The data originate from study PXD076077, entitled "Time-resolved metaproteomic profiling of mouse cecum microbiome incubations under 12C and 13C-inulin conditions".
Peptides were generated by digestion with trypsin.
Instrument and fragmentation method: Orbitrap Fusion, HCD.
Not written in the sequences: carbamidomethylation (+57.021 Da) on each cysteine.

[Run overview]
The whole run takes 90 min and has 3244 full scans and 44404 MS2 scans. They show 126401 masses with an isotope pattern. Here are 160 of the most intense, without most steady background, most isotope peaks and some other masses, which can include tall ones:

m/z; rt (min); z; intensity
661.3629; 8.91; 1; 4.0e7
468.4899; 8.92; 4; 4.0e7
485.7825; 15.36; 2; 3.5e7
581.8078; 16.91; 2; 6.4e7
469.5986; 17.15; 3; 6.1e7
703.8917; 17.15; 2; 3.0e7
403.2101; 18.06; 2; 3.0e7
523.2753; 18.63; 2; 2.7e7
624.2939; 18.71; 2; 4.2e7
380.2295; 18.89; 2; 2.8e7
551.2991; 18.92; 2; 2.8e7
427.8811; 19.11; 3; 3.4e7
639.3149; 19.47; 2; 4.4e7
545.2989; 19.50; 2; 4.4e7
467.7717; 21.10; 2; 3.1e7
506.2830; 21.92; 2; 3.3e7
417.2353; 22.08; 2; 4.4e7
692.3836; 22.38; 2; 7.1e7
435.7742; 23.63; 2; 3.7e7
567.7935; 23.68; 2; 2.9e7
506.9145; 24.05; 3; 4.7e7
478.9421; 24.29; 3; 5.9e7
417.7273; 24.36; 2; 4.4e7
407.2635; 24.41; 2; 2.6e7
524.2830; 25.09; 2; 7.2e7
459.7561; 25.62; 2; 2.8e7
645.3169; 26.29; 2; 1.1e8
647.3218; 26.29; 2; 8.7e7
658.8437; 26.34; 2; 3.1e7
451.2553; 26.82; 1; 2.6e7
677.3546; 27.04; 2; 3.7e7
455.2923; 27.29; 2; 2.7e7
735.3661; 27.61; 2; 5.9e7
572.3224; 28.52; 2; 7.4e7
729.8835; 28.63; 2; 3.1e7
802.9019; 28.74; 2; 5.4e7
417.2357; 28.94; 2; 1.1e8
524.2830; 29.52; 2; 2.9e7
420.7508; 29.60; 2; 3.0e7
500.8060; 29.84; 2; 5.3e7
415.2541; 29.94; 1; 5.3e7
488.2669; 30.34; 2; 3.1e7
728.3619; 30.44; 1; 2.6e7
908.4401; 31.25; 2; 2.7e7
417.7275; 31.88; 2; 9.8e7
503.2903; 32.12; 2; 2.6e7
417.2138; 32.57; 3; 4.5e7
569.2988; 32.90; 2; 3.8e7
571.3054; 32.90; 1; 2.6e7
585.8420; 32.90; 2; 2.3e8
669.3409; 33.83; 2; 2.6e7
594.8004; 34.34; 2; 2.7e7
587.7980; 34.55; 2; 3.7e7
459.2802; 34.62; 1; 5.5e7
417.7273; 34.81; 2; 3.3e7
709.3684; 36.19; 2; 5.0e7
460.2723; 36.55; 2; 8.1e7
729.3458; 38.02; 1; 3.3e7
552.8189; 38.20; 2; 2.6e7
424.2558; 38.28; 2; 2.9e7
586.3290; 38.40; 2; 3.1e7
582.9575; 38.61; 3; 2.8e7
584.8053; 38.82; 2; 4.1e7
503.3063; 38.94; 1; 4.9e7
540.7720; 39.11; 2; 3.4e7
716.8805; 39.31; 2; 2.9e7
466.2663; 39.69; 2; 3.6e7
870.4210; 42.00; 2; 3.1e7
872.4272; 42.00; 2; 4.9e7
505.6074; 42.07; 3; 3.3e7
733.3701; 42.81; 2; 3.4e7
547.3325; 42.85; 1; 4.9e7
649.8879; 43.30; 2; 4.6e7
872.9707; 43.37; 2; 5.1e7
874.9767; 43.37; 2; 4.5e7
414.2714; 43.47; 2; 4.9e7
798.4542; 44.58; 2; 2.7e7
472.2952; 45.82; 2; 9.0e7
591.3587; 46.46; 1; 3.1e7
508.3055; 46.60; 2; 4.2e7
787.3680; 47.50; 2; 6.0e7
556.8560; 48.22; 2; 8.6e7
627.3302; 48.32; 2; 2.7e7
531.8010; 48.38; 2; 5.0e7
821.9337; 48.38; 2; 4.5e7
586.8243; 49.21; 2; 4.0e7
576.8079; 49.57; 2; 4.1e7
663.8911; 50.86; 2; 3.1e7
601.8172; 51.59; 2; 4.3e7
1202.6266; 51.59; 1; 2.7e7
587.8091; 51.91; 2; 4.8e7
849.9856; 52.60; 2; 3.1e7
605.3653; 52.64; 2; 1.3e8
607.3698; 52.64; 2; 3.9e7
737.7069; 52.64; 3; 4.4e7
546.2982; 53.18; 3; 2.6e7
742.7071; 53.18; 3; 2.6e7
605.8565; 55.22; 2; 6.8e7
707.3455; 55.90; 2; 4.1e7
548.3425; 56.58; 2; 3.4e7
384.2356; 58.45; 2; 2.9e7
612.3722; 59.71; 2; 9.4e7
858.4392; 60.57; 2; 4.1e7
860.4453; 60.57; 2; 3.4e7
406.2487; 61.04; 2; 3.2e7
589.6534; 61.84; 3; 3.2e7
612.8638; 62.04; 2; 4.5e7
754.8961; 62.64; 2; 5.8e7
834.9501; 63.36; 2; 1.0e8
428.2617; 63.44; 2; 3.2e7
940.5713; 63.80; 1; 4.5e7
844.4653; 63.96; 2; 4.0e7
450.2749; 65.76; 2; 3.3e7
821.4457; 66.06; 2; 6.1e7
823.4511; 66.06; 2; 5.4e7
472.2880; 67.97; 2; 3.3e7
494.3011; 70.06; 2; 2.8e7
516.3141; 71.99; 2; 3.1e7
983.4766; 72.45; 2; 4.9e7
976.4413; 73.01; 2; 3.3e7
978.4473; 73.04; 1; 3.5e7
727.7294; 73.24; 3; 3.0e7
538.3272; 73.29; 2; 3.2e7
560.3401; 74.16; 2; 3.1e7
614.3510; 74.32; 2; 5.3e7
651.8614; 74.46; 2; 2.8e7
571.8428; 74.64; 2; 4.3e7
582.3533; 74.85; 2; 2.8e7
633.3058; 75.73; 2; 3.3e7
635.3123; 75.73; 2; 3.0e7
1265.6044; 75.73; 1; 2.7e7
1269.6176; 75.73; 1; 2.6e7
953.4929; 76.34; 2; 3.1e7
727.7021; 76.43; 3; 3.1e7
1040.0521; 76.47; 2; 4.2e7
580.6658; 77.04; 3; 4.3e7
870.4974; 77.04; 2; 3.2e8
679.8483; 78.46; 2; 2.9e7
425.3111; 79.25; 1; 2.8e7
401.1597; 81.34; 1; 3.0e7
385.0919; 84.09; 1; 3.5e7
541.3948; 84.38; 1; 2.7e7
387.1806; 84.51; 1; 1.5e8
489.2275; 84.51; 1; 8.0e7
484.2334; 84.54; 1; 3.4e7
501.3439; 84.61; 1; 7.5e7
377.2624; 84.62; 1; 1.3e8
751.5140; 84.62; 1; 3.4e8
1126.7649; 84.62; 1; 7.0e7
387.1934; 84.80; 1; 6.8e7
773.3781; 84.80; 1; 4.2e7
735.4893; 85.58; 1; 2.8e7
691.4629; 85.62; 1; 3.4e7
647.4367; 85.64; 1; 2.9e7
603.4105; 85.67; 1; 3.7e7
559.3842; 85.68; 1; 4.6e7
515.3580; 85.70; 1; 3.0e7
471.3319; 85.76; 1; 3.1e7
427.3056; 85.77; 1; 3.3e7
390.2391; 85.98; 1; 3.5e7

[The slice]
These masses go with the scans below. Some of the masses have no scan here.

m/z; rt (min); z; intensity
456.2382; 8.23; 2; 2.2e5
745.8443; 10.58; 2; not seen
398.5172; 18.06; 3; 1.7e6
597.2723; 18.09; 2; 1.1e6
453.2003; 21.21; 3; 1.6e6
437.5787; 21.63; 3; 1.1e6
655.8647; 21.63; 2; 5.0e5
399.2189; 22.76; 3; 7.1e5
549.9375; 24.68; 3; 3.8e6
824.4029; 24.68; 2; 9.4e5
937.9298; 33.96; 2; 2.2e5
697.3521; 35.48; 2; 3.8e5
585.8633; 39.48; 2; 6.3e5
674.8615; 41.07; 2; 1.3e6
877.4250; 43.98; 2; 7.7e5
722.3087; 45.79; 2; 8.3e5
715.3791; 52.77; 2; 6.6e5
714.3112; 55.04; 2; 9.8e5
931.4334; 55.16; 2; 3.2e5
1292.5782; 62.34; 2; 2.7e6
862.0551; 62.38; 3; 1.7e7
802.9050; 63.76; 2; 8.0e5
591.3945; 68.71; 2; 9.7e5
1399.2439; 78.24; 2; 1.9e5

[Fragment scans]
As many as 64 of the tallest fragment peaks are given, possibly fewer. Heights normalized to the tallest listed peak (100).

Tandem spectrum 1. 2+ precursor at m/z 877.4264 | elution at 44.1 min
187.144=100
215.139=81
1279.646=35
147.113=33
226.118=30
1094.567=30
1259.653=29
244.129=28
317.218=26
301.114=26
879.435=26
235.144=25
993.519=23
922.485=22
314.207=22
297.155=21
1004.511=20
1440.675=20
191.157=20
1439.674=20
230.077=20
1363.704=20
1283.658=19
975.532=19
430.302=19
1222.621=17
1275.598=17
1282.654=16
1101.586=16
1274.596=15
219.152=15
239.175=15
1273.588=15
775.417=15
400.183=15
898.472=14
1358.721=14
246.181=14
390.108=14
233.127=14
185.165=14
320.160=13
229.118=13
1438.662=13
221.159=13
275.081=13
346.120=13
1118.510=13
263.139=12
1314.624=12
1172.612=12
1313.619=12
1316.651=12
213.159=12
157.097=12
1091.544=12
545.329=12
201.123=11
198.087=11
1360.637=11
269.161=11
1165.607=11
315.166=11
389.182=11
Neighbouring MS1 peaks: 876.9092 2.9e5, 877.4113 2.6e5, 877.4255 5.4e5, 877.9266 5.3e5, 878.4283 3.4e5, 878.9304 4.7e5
Leading candidate: VGSACGGATAFTEDIAVK
Estimated confidence: 0.99
Peaks accounted for: 147.113: y(1), 157.097: b(2), 226.118: b(3)-H2O, 244.129: b(3), 246.181: y(2), 275.081: CGG internal, 297.155: b(4)-H2O, 315.166: b(4), 317.218: y(3), 320.160: TAF internal, 346.120: ACGG internal, 430.302: y(4), 545.329: y(5), 775.417: y(7), 922.485: y(8), 993.519: y(9), 1094.567: y(10), 1165.607: y(11), 1222.621: y(12), 1279.646: y(13), 1439.674: y(14), 1440.675: y(14) iso1

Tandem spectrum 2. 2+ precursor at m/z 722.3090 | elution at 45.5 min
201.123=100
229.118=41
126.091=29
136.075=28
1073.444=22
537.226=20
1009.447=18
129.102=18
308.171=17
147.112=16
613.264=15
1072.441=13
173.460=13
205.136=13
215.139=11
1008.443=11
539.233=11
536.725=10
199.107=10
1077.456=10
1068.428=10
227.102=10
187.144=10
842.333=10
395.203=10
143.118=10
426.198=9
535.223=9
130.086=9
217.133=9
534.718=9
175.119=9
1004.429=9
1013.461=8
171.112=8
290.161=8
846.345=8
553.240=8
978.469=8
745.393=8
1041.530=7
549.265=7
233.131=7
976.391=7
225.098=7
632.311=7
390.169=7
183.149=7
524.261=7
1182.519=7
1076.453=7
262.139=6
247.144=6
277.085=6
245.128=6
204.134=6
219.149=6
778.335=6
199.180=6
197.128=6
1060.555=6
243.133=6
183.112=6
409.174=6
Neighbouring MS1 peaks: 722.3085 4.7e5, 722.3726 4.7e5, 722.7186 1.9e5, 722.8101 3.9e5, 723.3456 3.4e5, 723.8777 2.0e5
Leading candidate: DIFPENDGFM[Oxidation]DK
Estimated confidence: 0.99
Peaks accounted for: 129.102: y(1)-H2O, 130.086: y(1)-NH3, 147.112: y(1), 201.123: a(2), 229.118: b(2), 262.139: y(2), 409.174: y(3), 534.718: y(9)++, 535.223: y(9)++ iso1, 549.265: y(5)-CH4SO, 613.264: y(5), 778.335: y(7)-CH4SO, 842.333: y(7), 1004.429: y(9)-CH4SO, 1068.428: y(9)

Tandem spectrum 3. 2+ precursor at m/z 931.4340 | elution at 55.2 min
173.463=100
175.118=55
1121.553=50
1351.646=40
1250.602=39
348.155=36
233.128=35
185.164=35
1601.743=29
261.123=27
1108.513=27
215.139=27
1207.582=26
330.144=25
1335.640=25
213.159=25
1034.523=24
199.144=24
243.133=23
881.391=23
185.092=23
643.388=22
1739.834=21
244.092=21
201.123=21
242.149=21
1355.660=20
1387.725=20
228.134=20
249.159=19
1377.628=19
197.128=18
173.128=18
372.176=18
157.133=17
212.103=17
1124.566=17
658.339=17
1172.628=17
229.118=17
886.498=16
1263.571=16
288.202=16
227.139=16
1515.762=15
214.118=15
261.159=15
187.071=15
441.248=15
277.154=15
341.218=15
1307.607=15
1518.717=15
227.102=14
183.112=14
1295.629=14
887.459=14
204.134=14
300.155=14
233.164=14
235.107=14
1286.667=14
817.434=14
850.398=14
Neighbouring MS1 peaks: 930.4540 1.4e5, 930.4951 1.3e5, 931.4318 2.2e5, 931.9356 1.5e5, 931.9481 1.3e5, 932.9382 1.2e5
Leading candidate: YPSYTESFEDNGALLR
Estimated confidence: 0.99
Peaks accounted for: 175.118: y(1), 233.128: a(2), 242.149: GAL internal, 261.123: b(2), 288.202: y(2), 330.144: b(3)-H2O, 348.155: b(3), 643.388: y(6), 887.459: y(8), 1034.523: y(9), 1121.553: y(10), 1250.602: y(11), 1351.646: y(12), 1601.743: y(14)

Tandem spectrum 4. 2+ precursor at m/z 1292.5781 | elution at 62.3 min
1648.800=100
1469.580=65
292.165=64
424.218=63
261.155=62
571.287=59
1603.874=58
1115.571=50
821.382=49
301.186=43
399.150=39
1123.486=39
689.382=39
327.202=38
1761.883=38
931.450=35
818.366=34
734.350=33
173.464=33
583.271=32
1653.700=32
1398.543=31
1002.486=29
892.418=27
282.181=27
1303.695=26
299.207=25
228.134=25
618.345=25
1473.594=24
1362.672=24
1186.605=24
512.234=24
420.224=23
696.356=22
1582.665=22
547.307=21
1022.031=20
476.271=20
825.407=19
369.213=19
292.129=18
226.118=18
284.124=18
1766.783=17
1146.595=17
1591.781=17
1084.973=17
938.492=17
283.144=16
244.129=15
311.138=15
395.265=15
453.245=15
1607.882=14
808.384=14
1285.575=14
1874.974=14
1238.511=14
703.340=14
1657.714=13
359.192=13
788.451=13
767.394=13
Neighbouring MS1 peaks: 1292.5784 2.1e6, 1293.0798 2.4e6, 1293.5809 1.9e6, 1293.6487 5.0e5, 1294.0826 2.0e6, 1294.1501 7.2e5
Leading candidate: AGYKPGEDIAIACDCAASYFYNK
Estimated confidence: 0.99
Peaks accounted for: 244.129: y(2)-NH3, 261.155: y(2), 283.144: YF-CO internal, 284.124: PGE internal, 292.129: b(3), 292.165: YK internal, 311.138: YF internal, 399.150: PGED internal, 420.224: b(4), 424.218: y(3), 512.234: PGEDI internal, 571.287: y(4), 583.271: PGEDIA internal, 703.340: b(7), 734.350: y(5), 818.366: b(8), 821.382: y(6), 892.418: y(7), 931.450: b(9), 1002.486: b(10), 1115.571: b(11), 1123.486: y(9), 1186.605: b(12), 1238.511: y(10), 1398.543: y(11), 1469.580: y(12), 1582.665: y(13), 1653.700: y(14), 1766.783: y(15)

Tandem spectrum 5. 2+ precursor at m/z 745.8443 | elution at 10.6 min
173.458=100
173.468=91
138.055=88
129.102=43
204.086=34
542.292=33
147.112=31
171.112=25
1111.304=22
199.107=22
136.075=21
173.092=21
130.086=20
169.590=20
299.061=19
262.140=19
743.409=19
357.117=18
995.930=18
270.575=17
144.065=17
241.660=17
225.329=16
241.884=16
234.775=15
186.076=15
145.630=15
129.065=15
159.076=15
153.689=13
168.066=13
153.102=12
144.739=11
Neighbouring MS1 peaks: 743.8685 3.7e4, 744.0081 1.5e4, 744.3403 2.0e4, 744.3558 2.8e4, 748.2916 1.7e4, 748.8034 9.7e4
Leading candidate: unidentified

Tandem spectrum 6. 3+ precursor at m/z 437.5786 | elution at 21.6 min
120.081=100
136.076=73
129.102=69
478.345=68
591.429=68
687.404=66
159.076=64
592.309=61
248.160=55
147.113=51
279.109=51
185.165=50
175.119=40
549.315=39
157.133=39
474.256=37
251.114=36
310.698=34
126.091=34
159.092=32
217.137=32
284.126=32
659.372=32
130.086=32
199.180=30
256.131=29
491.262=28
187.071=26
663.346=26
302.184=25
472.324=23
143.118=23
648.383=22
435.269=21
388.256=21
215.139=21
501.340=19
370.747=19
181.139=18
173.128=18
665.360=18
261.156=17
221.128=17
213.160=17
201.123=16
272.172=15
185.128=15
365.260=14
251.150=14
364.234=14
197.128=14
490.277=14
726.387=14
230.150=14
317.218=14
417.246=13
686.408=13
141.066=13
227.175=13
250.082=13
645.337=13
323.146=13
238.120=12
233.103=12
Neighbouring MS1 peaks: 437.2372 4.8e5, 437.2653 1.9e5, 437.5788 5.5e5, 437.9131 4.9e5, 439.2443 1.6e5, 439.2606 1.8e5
Leading candidate: LLHGQVATGWTK
Estimated confidence: 0.99
Peaks accounted for: 129.102: y(1)-H2O, 130.086: y(1)-NH3, 147.113: y(1), 159.092: immonium W, 199.180: a(2), 227.175: b(2), 230.150: y(2)-H2O, 248.160: y(2), 323.146: HGQ internal, 364.234: b(3), 474.256: y(9)++, 491.262: y(4), 549.315: b(5), 592.309: y(5), 645.337: y(6)-H2O, 648.383: b(6), 663.346: y(6)

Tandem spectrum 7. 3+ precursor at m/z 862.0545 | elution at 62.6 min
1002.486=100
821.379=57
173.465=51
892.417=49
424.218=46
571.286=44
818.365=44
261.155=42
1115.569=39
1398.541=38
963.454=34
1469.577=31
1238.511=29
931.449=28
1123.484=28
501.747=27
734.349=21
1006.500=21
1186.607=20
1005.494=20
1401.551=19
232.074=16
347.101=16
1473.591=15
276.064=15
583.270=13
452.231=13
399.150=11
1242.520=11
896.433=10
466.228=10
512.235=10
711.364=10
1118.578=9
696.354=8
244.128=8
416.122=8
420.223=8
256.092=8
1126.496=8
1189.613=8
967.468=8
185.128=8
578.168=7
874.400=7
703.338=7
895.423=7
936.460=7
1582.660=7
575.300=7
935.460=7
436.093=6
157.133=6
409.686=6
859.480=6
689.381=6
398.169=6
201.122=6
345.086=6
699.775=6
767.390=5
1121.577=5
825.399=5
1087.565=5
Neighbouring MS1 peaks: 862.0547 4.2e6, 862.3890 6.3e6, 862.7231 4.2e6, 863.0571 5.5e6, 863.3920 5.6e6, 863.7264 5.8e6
The same neutral mass as scan 4, in a different charge state and at about the same time. Shared peaks include scan 4's y(5), y(6), y(7), y(9), y(10), y(11), y(12) and y(13).
Leading candidate: AGYKPGEDIAIACDCAASYFYNK
Estimated confidence: 0.99
Peaks accounted for: 157.133: IA-CO internal, 185.128: IA internal, 232.074: AC internal, 244.128: y(2)-NH3, 261.155: y(2), 276.064: CD internal, 347.101: ACD internal, 398.169: SYF internal, 399.150: PGED internal, 409.686: b(8)++, 420.223: b(4), 424.218: y(3), 436.093: CDC internal, 466.228: b(9)++, 501.747: b(10)++, 512.235: PGEDI internal, 571.286: y(4), 583.270: PGEDIA internal, 699.775: y(11)++, 703.338: b(7), 734.349: y(5), 818.365: b(8), 821.379: y(6), 874.400: y(7)-H2O, 892.417: y(7), 931.449: b(9), 963.454: y(8), 1002.486: b(10), 1115.569: b(11), 1123.484: y(9), 1186.607: b(12), 1238.511: y(10), 1398.541: y(11), 1469.577: y(12), 1582.660: y(13)

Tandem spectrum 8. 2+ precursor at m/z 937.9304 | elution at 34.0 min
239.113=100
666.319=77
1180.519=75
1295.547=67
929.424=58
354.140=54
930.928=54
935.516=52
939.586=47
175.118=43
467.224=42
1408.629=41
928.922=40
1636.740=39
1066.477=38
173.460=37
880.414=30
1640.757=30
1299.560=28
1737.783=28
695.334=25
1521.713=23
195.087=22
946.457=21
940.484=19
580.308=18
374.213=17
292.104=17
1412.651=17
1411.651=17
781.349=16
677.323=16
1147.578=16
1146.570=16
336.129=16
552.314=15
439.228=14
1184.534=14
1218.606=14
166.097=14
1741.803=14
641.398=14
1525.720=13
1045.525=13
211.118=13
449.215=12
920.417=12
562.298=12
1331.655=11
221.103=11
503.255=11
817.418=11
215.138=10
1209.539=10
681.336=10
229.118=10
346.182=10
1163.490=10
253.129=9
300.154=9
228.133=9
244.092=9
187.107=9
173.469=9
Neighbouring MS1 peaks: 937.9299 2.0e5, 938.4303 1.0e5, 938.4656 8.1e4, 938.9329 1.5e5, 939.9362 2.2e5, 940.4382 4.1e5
Leading candidate: HTDLLDNGEVDYEQAR
Estimated confidence: 0.99
Peaks accounted for: 175.118: y(1), 211.118: a(2), 221.103: b(2)-H2O, 229.118: DL internal, 239.113: b(2), 336.129: b(3)-H2O, 354.140: b(3), 374.213: y(3), 439.228: a(4), 449.215: b(4)-H2O, 467.224: b(4), 503.255: y(4), 552.314: a(5), 562.298: b(5)-H2O, 580.308: b(5), 666.319: y(5), 677.323: b(6)-H2O, 695.334: b(6), 781.349: y(6), 880.414: y(7), 928.922: parent-H2O++, 929.424: parent-H2O++ iso1, 1066.477: y(9), 1163.490: y(10)-NH3, 1180.519: y(10), 1209.539: b(11), 1295.547: y(11), 1408.629: y(12), 1521.713: y(13), 1636.740: y(14), 1737.783: y(15)

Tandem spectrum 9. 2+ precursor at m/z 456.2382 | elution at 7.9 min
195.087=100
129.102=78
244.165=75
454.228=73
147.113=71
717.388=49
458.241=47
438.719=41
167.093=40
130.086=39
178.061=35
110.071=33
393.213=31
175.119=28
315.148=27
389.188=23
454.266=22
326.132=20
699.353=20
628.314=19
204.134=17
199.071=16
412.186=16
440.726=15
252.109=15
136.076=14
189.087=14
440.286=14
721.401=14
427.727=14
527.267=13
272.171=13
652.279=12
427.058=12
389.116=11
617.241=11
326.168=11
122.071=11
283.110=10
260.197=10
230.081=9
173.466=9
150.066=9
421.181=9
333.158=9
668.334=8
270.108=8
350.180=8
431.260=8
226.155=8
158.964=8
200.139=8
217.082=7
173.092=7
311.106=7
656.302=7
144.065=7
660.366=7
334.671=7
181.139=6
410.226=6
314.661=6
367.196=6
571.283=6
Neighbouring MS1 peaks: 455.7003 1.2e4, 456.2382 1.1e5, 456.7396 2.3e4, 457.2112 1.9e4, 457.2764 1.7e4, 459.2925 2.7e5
Leading candidate: GHGTQGNIK
Estimated confidence: 0.99
Peaks accounted for: 110.071: immonium H, 129.102: y(1)-H2O, 130.086: y(1)-NH3, 147.113: y(1), 167.093: a(2), 195.087: b(2), 252.109: b(3), 260.197: y(2), 427.727: y(8)++, 431.260: y(4), 652.279: b(7), 660.366: y(6), 717.388: y(7)

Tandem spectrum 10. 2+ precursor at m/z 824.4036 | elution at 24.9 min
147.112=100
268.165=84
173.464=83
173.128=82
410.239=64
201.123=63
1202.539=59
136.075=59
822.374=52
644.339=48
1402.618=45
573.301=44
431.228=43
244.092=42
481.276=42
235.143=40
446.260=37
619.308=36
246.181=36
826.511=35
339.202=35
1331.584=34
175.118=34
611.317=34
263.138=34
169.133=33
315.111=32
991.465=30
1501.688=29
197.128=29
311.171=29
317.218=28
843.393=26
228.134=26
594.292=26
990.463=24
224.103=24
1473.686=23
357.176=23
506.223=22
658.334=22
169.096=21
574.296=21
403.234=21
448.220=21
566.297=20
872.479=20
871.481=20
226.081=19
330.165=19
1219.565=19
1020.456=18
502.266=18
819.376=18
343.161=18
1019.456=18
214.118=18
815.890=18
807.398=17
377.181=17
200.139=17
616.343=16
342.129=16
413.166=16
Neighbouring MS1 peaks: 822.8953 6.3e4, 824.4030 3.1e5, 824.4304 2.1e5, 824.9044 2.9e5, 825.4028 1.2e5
Leading candidate: SLDQENRFPDEAVK
Estimated confidence: 0.99
Peaks accounted for: 147.112: y(1), 173.128: a(2), 201.123: b(2), 246.181: y(2), 317.218: y(3), 342.129: PDE internal, 357.176: LDQ internal, 413.166: PDEA internal, 446.260: y(4), 594.292: y(10)-NH3++, 658.334: y(6), 815.890: parent-NH3++, 843.393: b(7), 990.463: b(8), 991.465: b(8) iso1, 1202.539: b(10), 1331.584: b(11), 1402.618: b(12), 1473.686: a(13), 1501.688: b(13)

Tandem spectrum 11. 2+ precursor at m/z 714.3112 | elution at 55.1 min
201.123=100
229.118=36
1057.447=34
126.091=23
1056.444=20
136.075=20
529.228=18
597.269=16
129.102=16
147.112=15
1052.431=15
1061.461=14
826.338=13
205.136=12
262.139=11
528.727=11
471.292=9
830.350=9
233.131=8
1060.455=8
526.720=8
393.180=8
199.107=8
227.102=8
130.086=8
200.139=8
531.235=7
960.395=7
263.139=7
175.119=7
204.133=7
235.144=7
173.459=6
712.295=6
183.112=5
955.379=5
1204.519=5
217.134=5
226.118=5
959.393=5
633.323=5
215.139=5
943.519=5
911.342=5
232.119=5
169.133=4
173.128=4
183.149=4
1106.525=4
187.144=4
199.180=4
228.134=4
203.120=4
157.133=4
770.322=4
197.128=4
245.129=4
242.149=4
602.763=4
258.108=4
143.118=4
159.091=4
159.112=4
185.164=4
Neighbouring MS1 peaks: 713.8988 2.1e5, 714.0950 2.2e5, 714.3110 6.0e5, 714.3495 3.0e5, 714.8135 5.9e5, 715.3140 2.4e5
Compared with scan 2, this peptide measures about 16.00 Da lighter. The peaks in common include that scan's b(2), y(1) and y(2). Shifted by that mass, divided by the ion's charge: that scan's y(3) to 393.180, y(5) to 597.269, y(7) to 826.338, y(9) to 1052.431, y(9)++ to 526.720.
Leading candidate: DIFPENDGFMDK
Estimated confidence: 0.99
Peaks accounted for: 129.102: y(1)-H2O, 130.086: y(1)-NH3, 147.112: y(1), 201.123: a(2), 229.118: b(2), 262.139: y(2), 393.180: y(3), 526.720: y(9)++, 597.269: y(5), 712.295: y(6), 826.338: y(7), 955.379: y(8), 1052.431: y(9)

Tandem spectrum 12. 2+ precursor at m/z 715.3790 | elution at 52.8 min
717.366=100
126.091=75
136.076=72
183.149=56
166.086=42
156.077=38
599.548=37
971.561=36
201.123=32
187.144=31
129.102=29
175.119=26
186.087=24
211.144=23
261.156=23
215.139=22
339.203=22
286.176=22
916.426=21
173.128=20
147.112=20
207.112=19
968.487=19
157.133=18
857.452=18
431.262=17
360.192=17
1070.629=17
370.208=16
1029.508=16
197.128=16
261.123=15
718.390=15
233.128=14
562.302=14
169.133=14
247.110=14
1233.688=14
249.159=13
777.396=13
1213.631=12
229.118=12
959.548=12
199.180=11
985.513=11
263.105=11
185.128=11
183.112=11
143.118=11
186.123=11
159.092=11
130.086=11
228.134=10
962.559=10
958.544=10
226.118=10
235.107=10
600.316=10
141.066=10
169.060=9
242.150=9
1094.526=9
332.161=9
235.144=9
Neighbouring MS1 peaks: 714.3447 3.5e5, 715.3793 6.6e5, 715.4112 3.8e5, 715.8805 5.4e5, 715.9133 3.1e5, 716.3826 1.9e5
Leading candidate: YAPIQSGIMVTIH
Estimated confidence: 0.95
Peaks accounted for: 136.076: immonium Y, 156.077: y(1), 207.112: a(2), 235.107: b(2), 332.161: b(3), 339.203: PIQ internal, 370.208: y(3), 600.316: y(5), 857.452: y(8), 968.487: y(9)-NH3, 985.513: y(9)

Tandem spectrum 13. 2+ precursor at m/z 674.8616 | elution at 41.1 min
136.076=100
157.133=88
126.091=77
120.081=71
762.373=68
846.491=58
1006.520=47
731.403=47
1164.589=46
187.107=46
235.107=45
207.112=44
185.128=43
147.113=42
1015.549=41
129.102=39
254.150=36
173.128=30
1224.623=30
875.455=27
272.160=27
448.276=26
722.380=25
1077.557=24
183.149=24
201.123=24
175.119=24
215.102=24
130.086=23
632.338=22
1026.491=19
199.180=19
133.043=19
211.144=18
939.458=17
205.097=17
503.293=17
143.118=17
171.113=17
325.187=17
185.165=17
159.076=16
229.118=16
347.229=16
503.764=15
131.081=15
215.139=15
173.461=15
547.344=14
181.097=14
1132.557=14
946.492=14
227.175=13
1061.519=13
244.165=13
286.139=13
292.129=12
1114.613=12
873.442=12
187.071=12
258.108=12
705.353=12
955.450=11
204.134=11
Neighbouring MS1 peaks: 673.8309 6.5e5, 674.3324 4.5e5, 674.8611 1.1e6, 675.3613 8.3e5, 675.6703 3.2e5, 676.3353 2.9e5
Leading candidate: ALSACGIEVTSIK
Estimated confidence: 0.99
Peaks accounted for: 129.102: y(1)-H2O, 130.086: y(1)-NH3, 133.043: immonium C(cam), 147.113: y(1), 157.133: a(2), 185.128: b(2), 244.165: a(3), 254.150: b(3)-H2O, 272.160: b(3), 325.187: b(4)-H2O, 347.229: y(3), 448.276: y(4), 503.764: y(9)++, 547.344: y(5), 846.491: y(8), 1006.520: y(9), 1077.557: y(10), 1164.589: y(11)

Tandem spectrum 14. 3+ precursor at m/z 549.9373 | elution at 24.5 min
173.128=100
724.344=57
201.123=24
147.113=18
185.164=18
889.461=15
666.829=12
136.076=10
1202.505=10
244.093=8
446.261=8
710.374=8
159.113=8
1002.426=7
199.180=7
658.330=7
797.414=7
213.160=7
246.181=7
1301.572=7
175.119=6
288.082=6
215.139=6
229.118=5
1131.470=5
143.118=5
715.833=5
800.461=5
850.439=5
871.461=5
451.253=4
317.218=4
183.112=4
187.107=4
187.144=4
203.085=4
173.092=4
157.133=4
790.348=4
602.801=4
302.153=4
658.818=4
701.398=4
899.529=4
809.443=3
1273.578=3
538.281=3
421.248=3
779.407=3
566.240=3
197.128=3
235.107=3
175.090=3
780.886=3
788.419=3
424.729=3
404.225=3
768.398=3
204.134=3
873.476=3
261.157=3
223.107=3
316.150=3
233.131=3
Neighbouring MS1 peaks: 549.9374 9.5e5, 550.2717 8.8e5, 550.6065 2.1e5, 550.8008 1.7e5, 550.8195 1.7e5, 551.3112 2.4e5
Same neutral mass as scan 10, at another charge and at about the same time. The peaks in common include that scan's b(2), y(1), y(2), y(3) and y(4).
Leading candidate: SLDQENRFPDEAVK
Estimated confidence: 0.99
Peaks accounted for: 147.113: y(1), 159.113: y(3)++, 173.128: a(2), 183.112: b(2)-H2O, 201.123: b(2), 229.118: LD internal, 244.093: DQ internal, 246.181: y(2), 316.150: b(3), 317.218: y(3), 446.261: y(4), 538.281: y(9)++, 602.801: y(10)++, 666.829: y(11)++, 715.833: y(12)-NH3++, 724.344: y(12)++, 780.886: y(13)++

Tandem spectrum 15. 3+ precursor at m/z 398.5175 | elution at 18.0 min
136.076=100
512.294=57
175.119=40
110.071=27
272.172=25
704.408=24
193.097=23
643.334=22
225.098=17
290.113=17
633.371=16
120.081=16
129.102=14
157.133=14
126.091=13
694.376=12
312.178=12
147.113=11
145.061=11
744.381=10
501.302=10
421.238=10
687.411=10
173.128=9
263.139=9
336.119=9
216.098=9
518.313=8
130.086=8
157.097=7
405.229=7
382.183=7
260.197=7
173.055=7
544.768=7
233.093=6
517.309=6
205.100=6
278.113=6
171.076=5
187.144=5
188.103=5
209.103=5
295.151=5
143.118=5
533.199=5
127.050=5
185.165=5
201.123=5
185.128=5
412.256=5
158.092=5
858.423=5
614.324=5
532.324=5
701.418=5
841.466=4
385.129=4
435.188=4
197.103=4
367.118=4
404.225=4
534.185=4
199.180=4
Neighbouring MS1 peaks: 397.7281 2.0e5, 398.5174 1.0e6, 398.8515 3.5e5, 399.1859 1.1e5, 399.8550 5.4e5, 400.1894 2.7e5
Leading candidate: N[Deamidated]GYNTMISHR
Estimated confidence: 0.95
Peaks accounted for: 110.071: immonium H, 136.076: immonium Y, 145.061: a(2), 158.092: y(1)-NH3, 173.055: b(2), 173.128: IS-CO internal, 175.119: y(1), 188.103: NT-CO internal, 197.103: SH-CO internal, 201.123: IS internal, 205.100: TM-CO internal, 216.098: NT internal, 225.098: SH internal, 233.093: TM internal, 278.113: YN internal, 295.151: y(2)-NH3, 312.178: y(2), 336.119: b(3), 382.183: y(3)-NH3, 512.294: y(4), 533.199: b(5)-H2O, 534.185: b(5)-NH3, 643.334: y(5), 744.381: y(6), 858.423: y(7)

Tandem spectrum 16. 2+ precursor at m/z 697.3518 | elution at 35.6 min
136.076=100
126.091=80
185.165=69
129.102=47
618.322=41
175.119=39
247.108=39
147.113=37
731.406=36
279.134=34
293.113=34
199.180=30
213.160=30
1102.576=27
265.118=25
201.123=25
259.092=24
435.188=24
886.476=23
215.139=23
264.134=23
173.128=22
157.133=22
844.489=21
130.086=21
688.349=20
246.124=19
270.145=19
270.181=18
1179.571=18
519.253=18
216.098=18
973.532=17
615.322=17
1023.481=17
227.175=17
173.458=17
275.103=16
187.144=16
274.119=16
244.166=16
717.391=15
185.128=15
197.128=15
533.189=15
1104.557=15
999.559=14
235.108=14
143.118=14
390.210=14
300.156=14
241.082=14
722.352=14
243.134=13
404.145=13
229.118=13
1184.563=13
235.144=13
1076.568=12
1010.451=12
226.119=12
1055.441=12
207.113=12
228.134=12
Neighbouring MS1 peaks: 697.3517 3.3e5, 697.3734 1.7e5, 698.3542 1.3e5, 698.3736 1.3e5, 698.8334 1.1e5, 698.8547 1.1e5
Leading candidate: QYEELIVENTR
Estimated confidence: 0.99
Peaks accounted for: 136.076: immonium Y, 175.119: y(1), 264.134: a(2), 274.119: b(2)-H2O, 275.103: b(2)-NH3, 390.210: y(3), 404.145: b(3)-NH3, 519.253: y(4), 533.189: b(4)-NH3, 618.322: y(5), 688.349: parent-H2O++, 731.406: y(6), 844.489: y(7), 973.532: y(8), 1102.576: y(9)

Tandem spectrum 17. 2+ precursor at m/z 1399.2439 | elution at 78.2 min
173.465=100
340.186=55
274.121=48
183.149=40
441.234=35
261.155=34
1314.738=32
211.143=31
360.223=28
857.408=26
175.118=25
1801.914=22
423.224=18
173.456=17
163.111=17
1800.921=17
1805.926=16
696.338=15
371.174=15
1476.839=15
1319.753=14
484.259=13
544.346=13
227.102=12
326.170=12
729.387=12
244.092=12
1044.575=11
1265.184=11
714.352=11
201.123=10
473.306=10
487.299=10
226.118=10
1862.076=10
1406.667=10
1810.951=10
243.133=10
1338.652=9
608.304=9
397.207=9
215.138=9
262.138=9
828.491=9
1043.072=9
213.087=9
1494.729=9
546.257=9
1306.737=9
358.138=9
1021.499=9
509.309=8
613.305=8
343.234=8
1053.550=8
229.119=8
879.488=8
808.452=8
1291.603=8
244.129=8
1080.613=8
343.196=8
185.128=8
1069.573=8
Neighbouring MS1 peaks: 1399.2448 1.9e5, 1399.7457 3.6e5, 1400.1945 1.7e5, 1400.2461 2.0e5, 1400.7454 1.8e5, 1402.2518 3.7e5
Leading candidate: LCPIETPEGPNIGLINSLATYAIVNK
Estimated confidence: 0.99
Peaks accounted for: 244.129: y(2)-NH3, 261.155: y(2), 274.121: b(2), 340.186: PIE internal, 343.196: y(3)-NH3, 360.223: y(3), 371.174: b(3), 441.234: PIET internal, 473.306: y(4), 484.259: b(4), 544.346: y(5), 608.304: PEGPNI internal, 613.305: b(5), 696.338: b(6)-H2O, 714.352: b(6), 808.452: y(7), 879.488: y(8), 1306.737: y(12), 1476.839: y(14), 1805.926: b(17)

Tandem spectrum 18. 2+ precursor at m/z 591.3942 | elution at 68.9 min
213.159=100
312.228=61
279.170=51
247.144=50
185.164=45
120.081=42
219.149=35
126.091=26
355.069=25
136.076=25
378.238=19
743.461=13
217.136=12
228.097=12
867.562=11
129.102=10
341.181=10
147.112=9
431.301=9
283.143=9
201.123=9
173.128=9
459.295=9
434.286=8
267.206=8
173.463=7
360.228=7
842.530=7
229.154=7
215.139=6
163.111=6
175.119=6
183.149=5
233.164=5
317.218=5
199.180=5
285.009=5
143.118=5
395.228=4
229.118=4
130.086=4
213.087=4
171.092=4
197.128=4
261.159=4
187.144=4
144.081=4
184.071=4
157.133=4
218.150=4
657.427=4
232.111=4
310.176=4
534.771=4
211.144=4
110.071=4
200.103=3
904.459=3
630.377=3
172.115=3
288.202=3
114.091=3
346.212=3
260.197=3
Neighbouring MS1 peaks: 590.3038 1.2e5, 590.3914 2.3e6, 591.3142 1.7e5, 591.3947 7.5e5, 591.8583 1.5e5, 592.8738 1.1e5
Leading candidate: no confident match

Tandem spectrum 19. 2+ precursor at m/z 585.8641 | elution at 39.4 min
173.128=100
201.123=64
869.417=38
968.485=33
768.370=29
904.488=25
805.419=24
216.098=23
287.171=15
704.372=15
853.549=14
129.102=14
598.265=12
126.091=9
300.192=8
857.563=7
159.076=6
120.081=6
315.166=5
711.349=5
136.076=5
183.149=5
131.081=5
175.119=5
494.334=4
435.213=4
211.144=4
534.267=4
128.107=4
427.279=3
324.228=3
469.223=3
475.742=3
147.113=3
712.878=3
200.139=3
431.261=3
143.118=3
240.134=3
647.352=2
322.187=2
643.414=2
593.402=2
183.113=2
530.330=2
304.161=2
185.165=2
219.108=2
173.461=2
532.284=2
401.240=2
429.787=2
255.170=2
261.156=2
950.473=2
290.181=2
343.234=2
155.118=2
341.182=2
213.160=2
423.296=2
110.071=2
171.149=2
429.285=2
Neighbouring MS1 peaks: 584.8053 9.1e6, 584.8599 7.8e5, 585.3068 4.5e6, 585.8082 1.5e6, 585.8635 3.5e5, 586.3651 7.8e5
Leading candidate: SAGVPIIVAVNK at M+3
Estimated confidence: 0.90
Peaks accounted for: 129.102: y(1)-H2O, 131.081: a(2), 147.113: y(1), 159.076: b(2), 216.098: b(3), 261.156: y(2), 287.171: a(4), 315.166: b(4), 427.279: y(8)++, 431.261: y(4), 530.330: y(5), 643.414: y(6), 853.549: y(8)

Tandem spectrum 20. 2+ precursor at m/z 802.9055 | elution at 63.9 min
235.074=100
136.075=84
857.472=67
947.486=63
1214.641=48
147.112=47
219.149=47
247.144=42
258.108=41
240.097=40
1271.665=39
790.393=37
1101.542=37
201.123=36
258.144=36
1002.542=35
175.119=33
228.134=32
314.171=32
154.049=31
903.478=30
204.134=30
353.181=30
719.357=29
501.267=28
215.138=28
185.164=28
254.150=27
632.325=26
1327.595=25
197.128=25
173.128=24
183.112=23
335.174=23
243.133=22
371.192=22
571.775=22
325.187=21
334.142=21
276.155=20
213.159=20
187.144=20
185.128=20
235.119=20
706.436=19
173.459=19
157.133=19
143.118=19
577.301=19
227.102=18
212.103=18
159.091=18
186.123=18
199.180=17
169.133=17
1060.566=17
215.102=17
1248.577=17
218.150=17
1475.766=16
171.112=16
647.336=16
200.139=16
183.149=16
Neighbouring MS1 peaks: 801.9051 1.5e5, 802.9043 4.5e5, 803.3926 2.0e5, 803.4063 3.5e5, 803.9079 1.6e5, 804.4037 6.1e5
Leading candidate: SM[Oxidation]VGPGIGEAIELMGK
Estimated confidence: 0.99
Peaks accounted for: 147.112: y(1), 186.123: y(2)-H2O, 204.134: y(2), 212.103: GPG internal, 228.134: GIG internal, 235.074: b(2), 240.097: GEA-H2O internal, 254.150: VGP internal, 258.108: GEA internal, 314.171: EAI internal, 325.187: GPGI internal, 334.142: b(3), 335.174: y(3), 371.192: IGEA internal, 577.301: y(5), 947.486: y(9), 1060.566: y(10), 1214.641: y(12), 1271.665: y(13)

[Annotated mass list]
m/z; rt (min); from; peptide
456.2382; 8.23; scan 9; GHGTQGNIK
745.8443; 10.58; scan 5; unassigned
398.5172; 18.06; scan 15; N[Deamidated]GYNTMISHR
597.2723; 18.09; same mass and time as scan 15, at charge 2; N[Deamidated]GYNTMISHR
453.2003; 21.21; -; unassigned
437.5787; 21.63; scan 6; LLHGQVATGWTK
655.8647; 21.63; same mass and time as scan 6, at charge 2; LLHGQVATGWTK
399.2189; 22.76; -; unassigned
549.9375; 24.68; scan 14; SLDQENRFPDEAVK
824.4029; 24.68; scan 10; SLDQENRFPDEAVK
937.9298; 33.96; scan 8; HTDLLDNGEVDYEQAR
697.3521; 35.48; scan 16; QYEELIVENTR
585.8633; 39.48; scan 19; SAGVPIIVAVNK at M+3
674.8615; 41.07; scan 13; ALSACGIEVTSIK
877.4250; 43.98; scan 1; VGSACGGATAFTEDIAVK
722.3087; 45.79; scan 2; DIFPENDGFM[Oxidation]DK
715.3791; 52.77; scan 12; YAPIQSGIMVTIH
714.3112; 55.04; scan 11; DIFPENDGFMDK
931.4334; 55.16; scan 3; YPSYTESFEDNGALLR
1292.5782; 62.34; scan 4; AGYKPGEDIAIACDCAASYFYNK
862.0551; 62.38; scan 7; AGYKPGEDIAIACDCAASYFYNK
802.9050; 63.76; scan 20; SM[Oxidation]VGPGIGEAIELMGK
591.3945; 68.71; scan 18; unassigned
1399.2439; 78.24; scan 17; LCPIETPEGPNIGLINSLATYAIVNK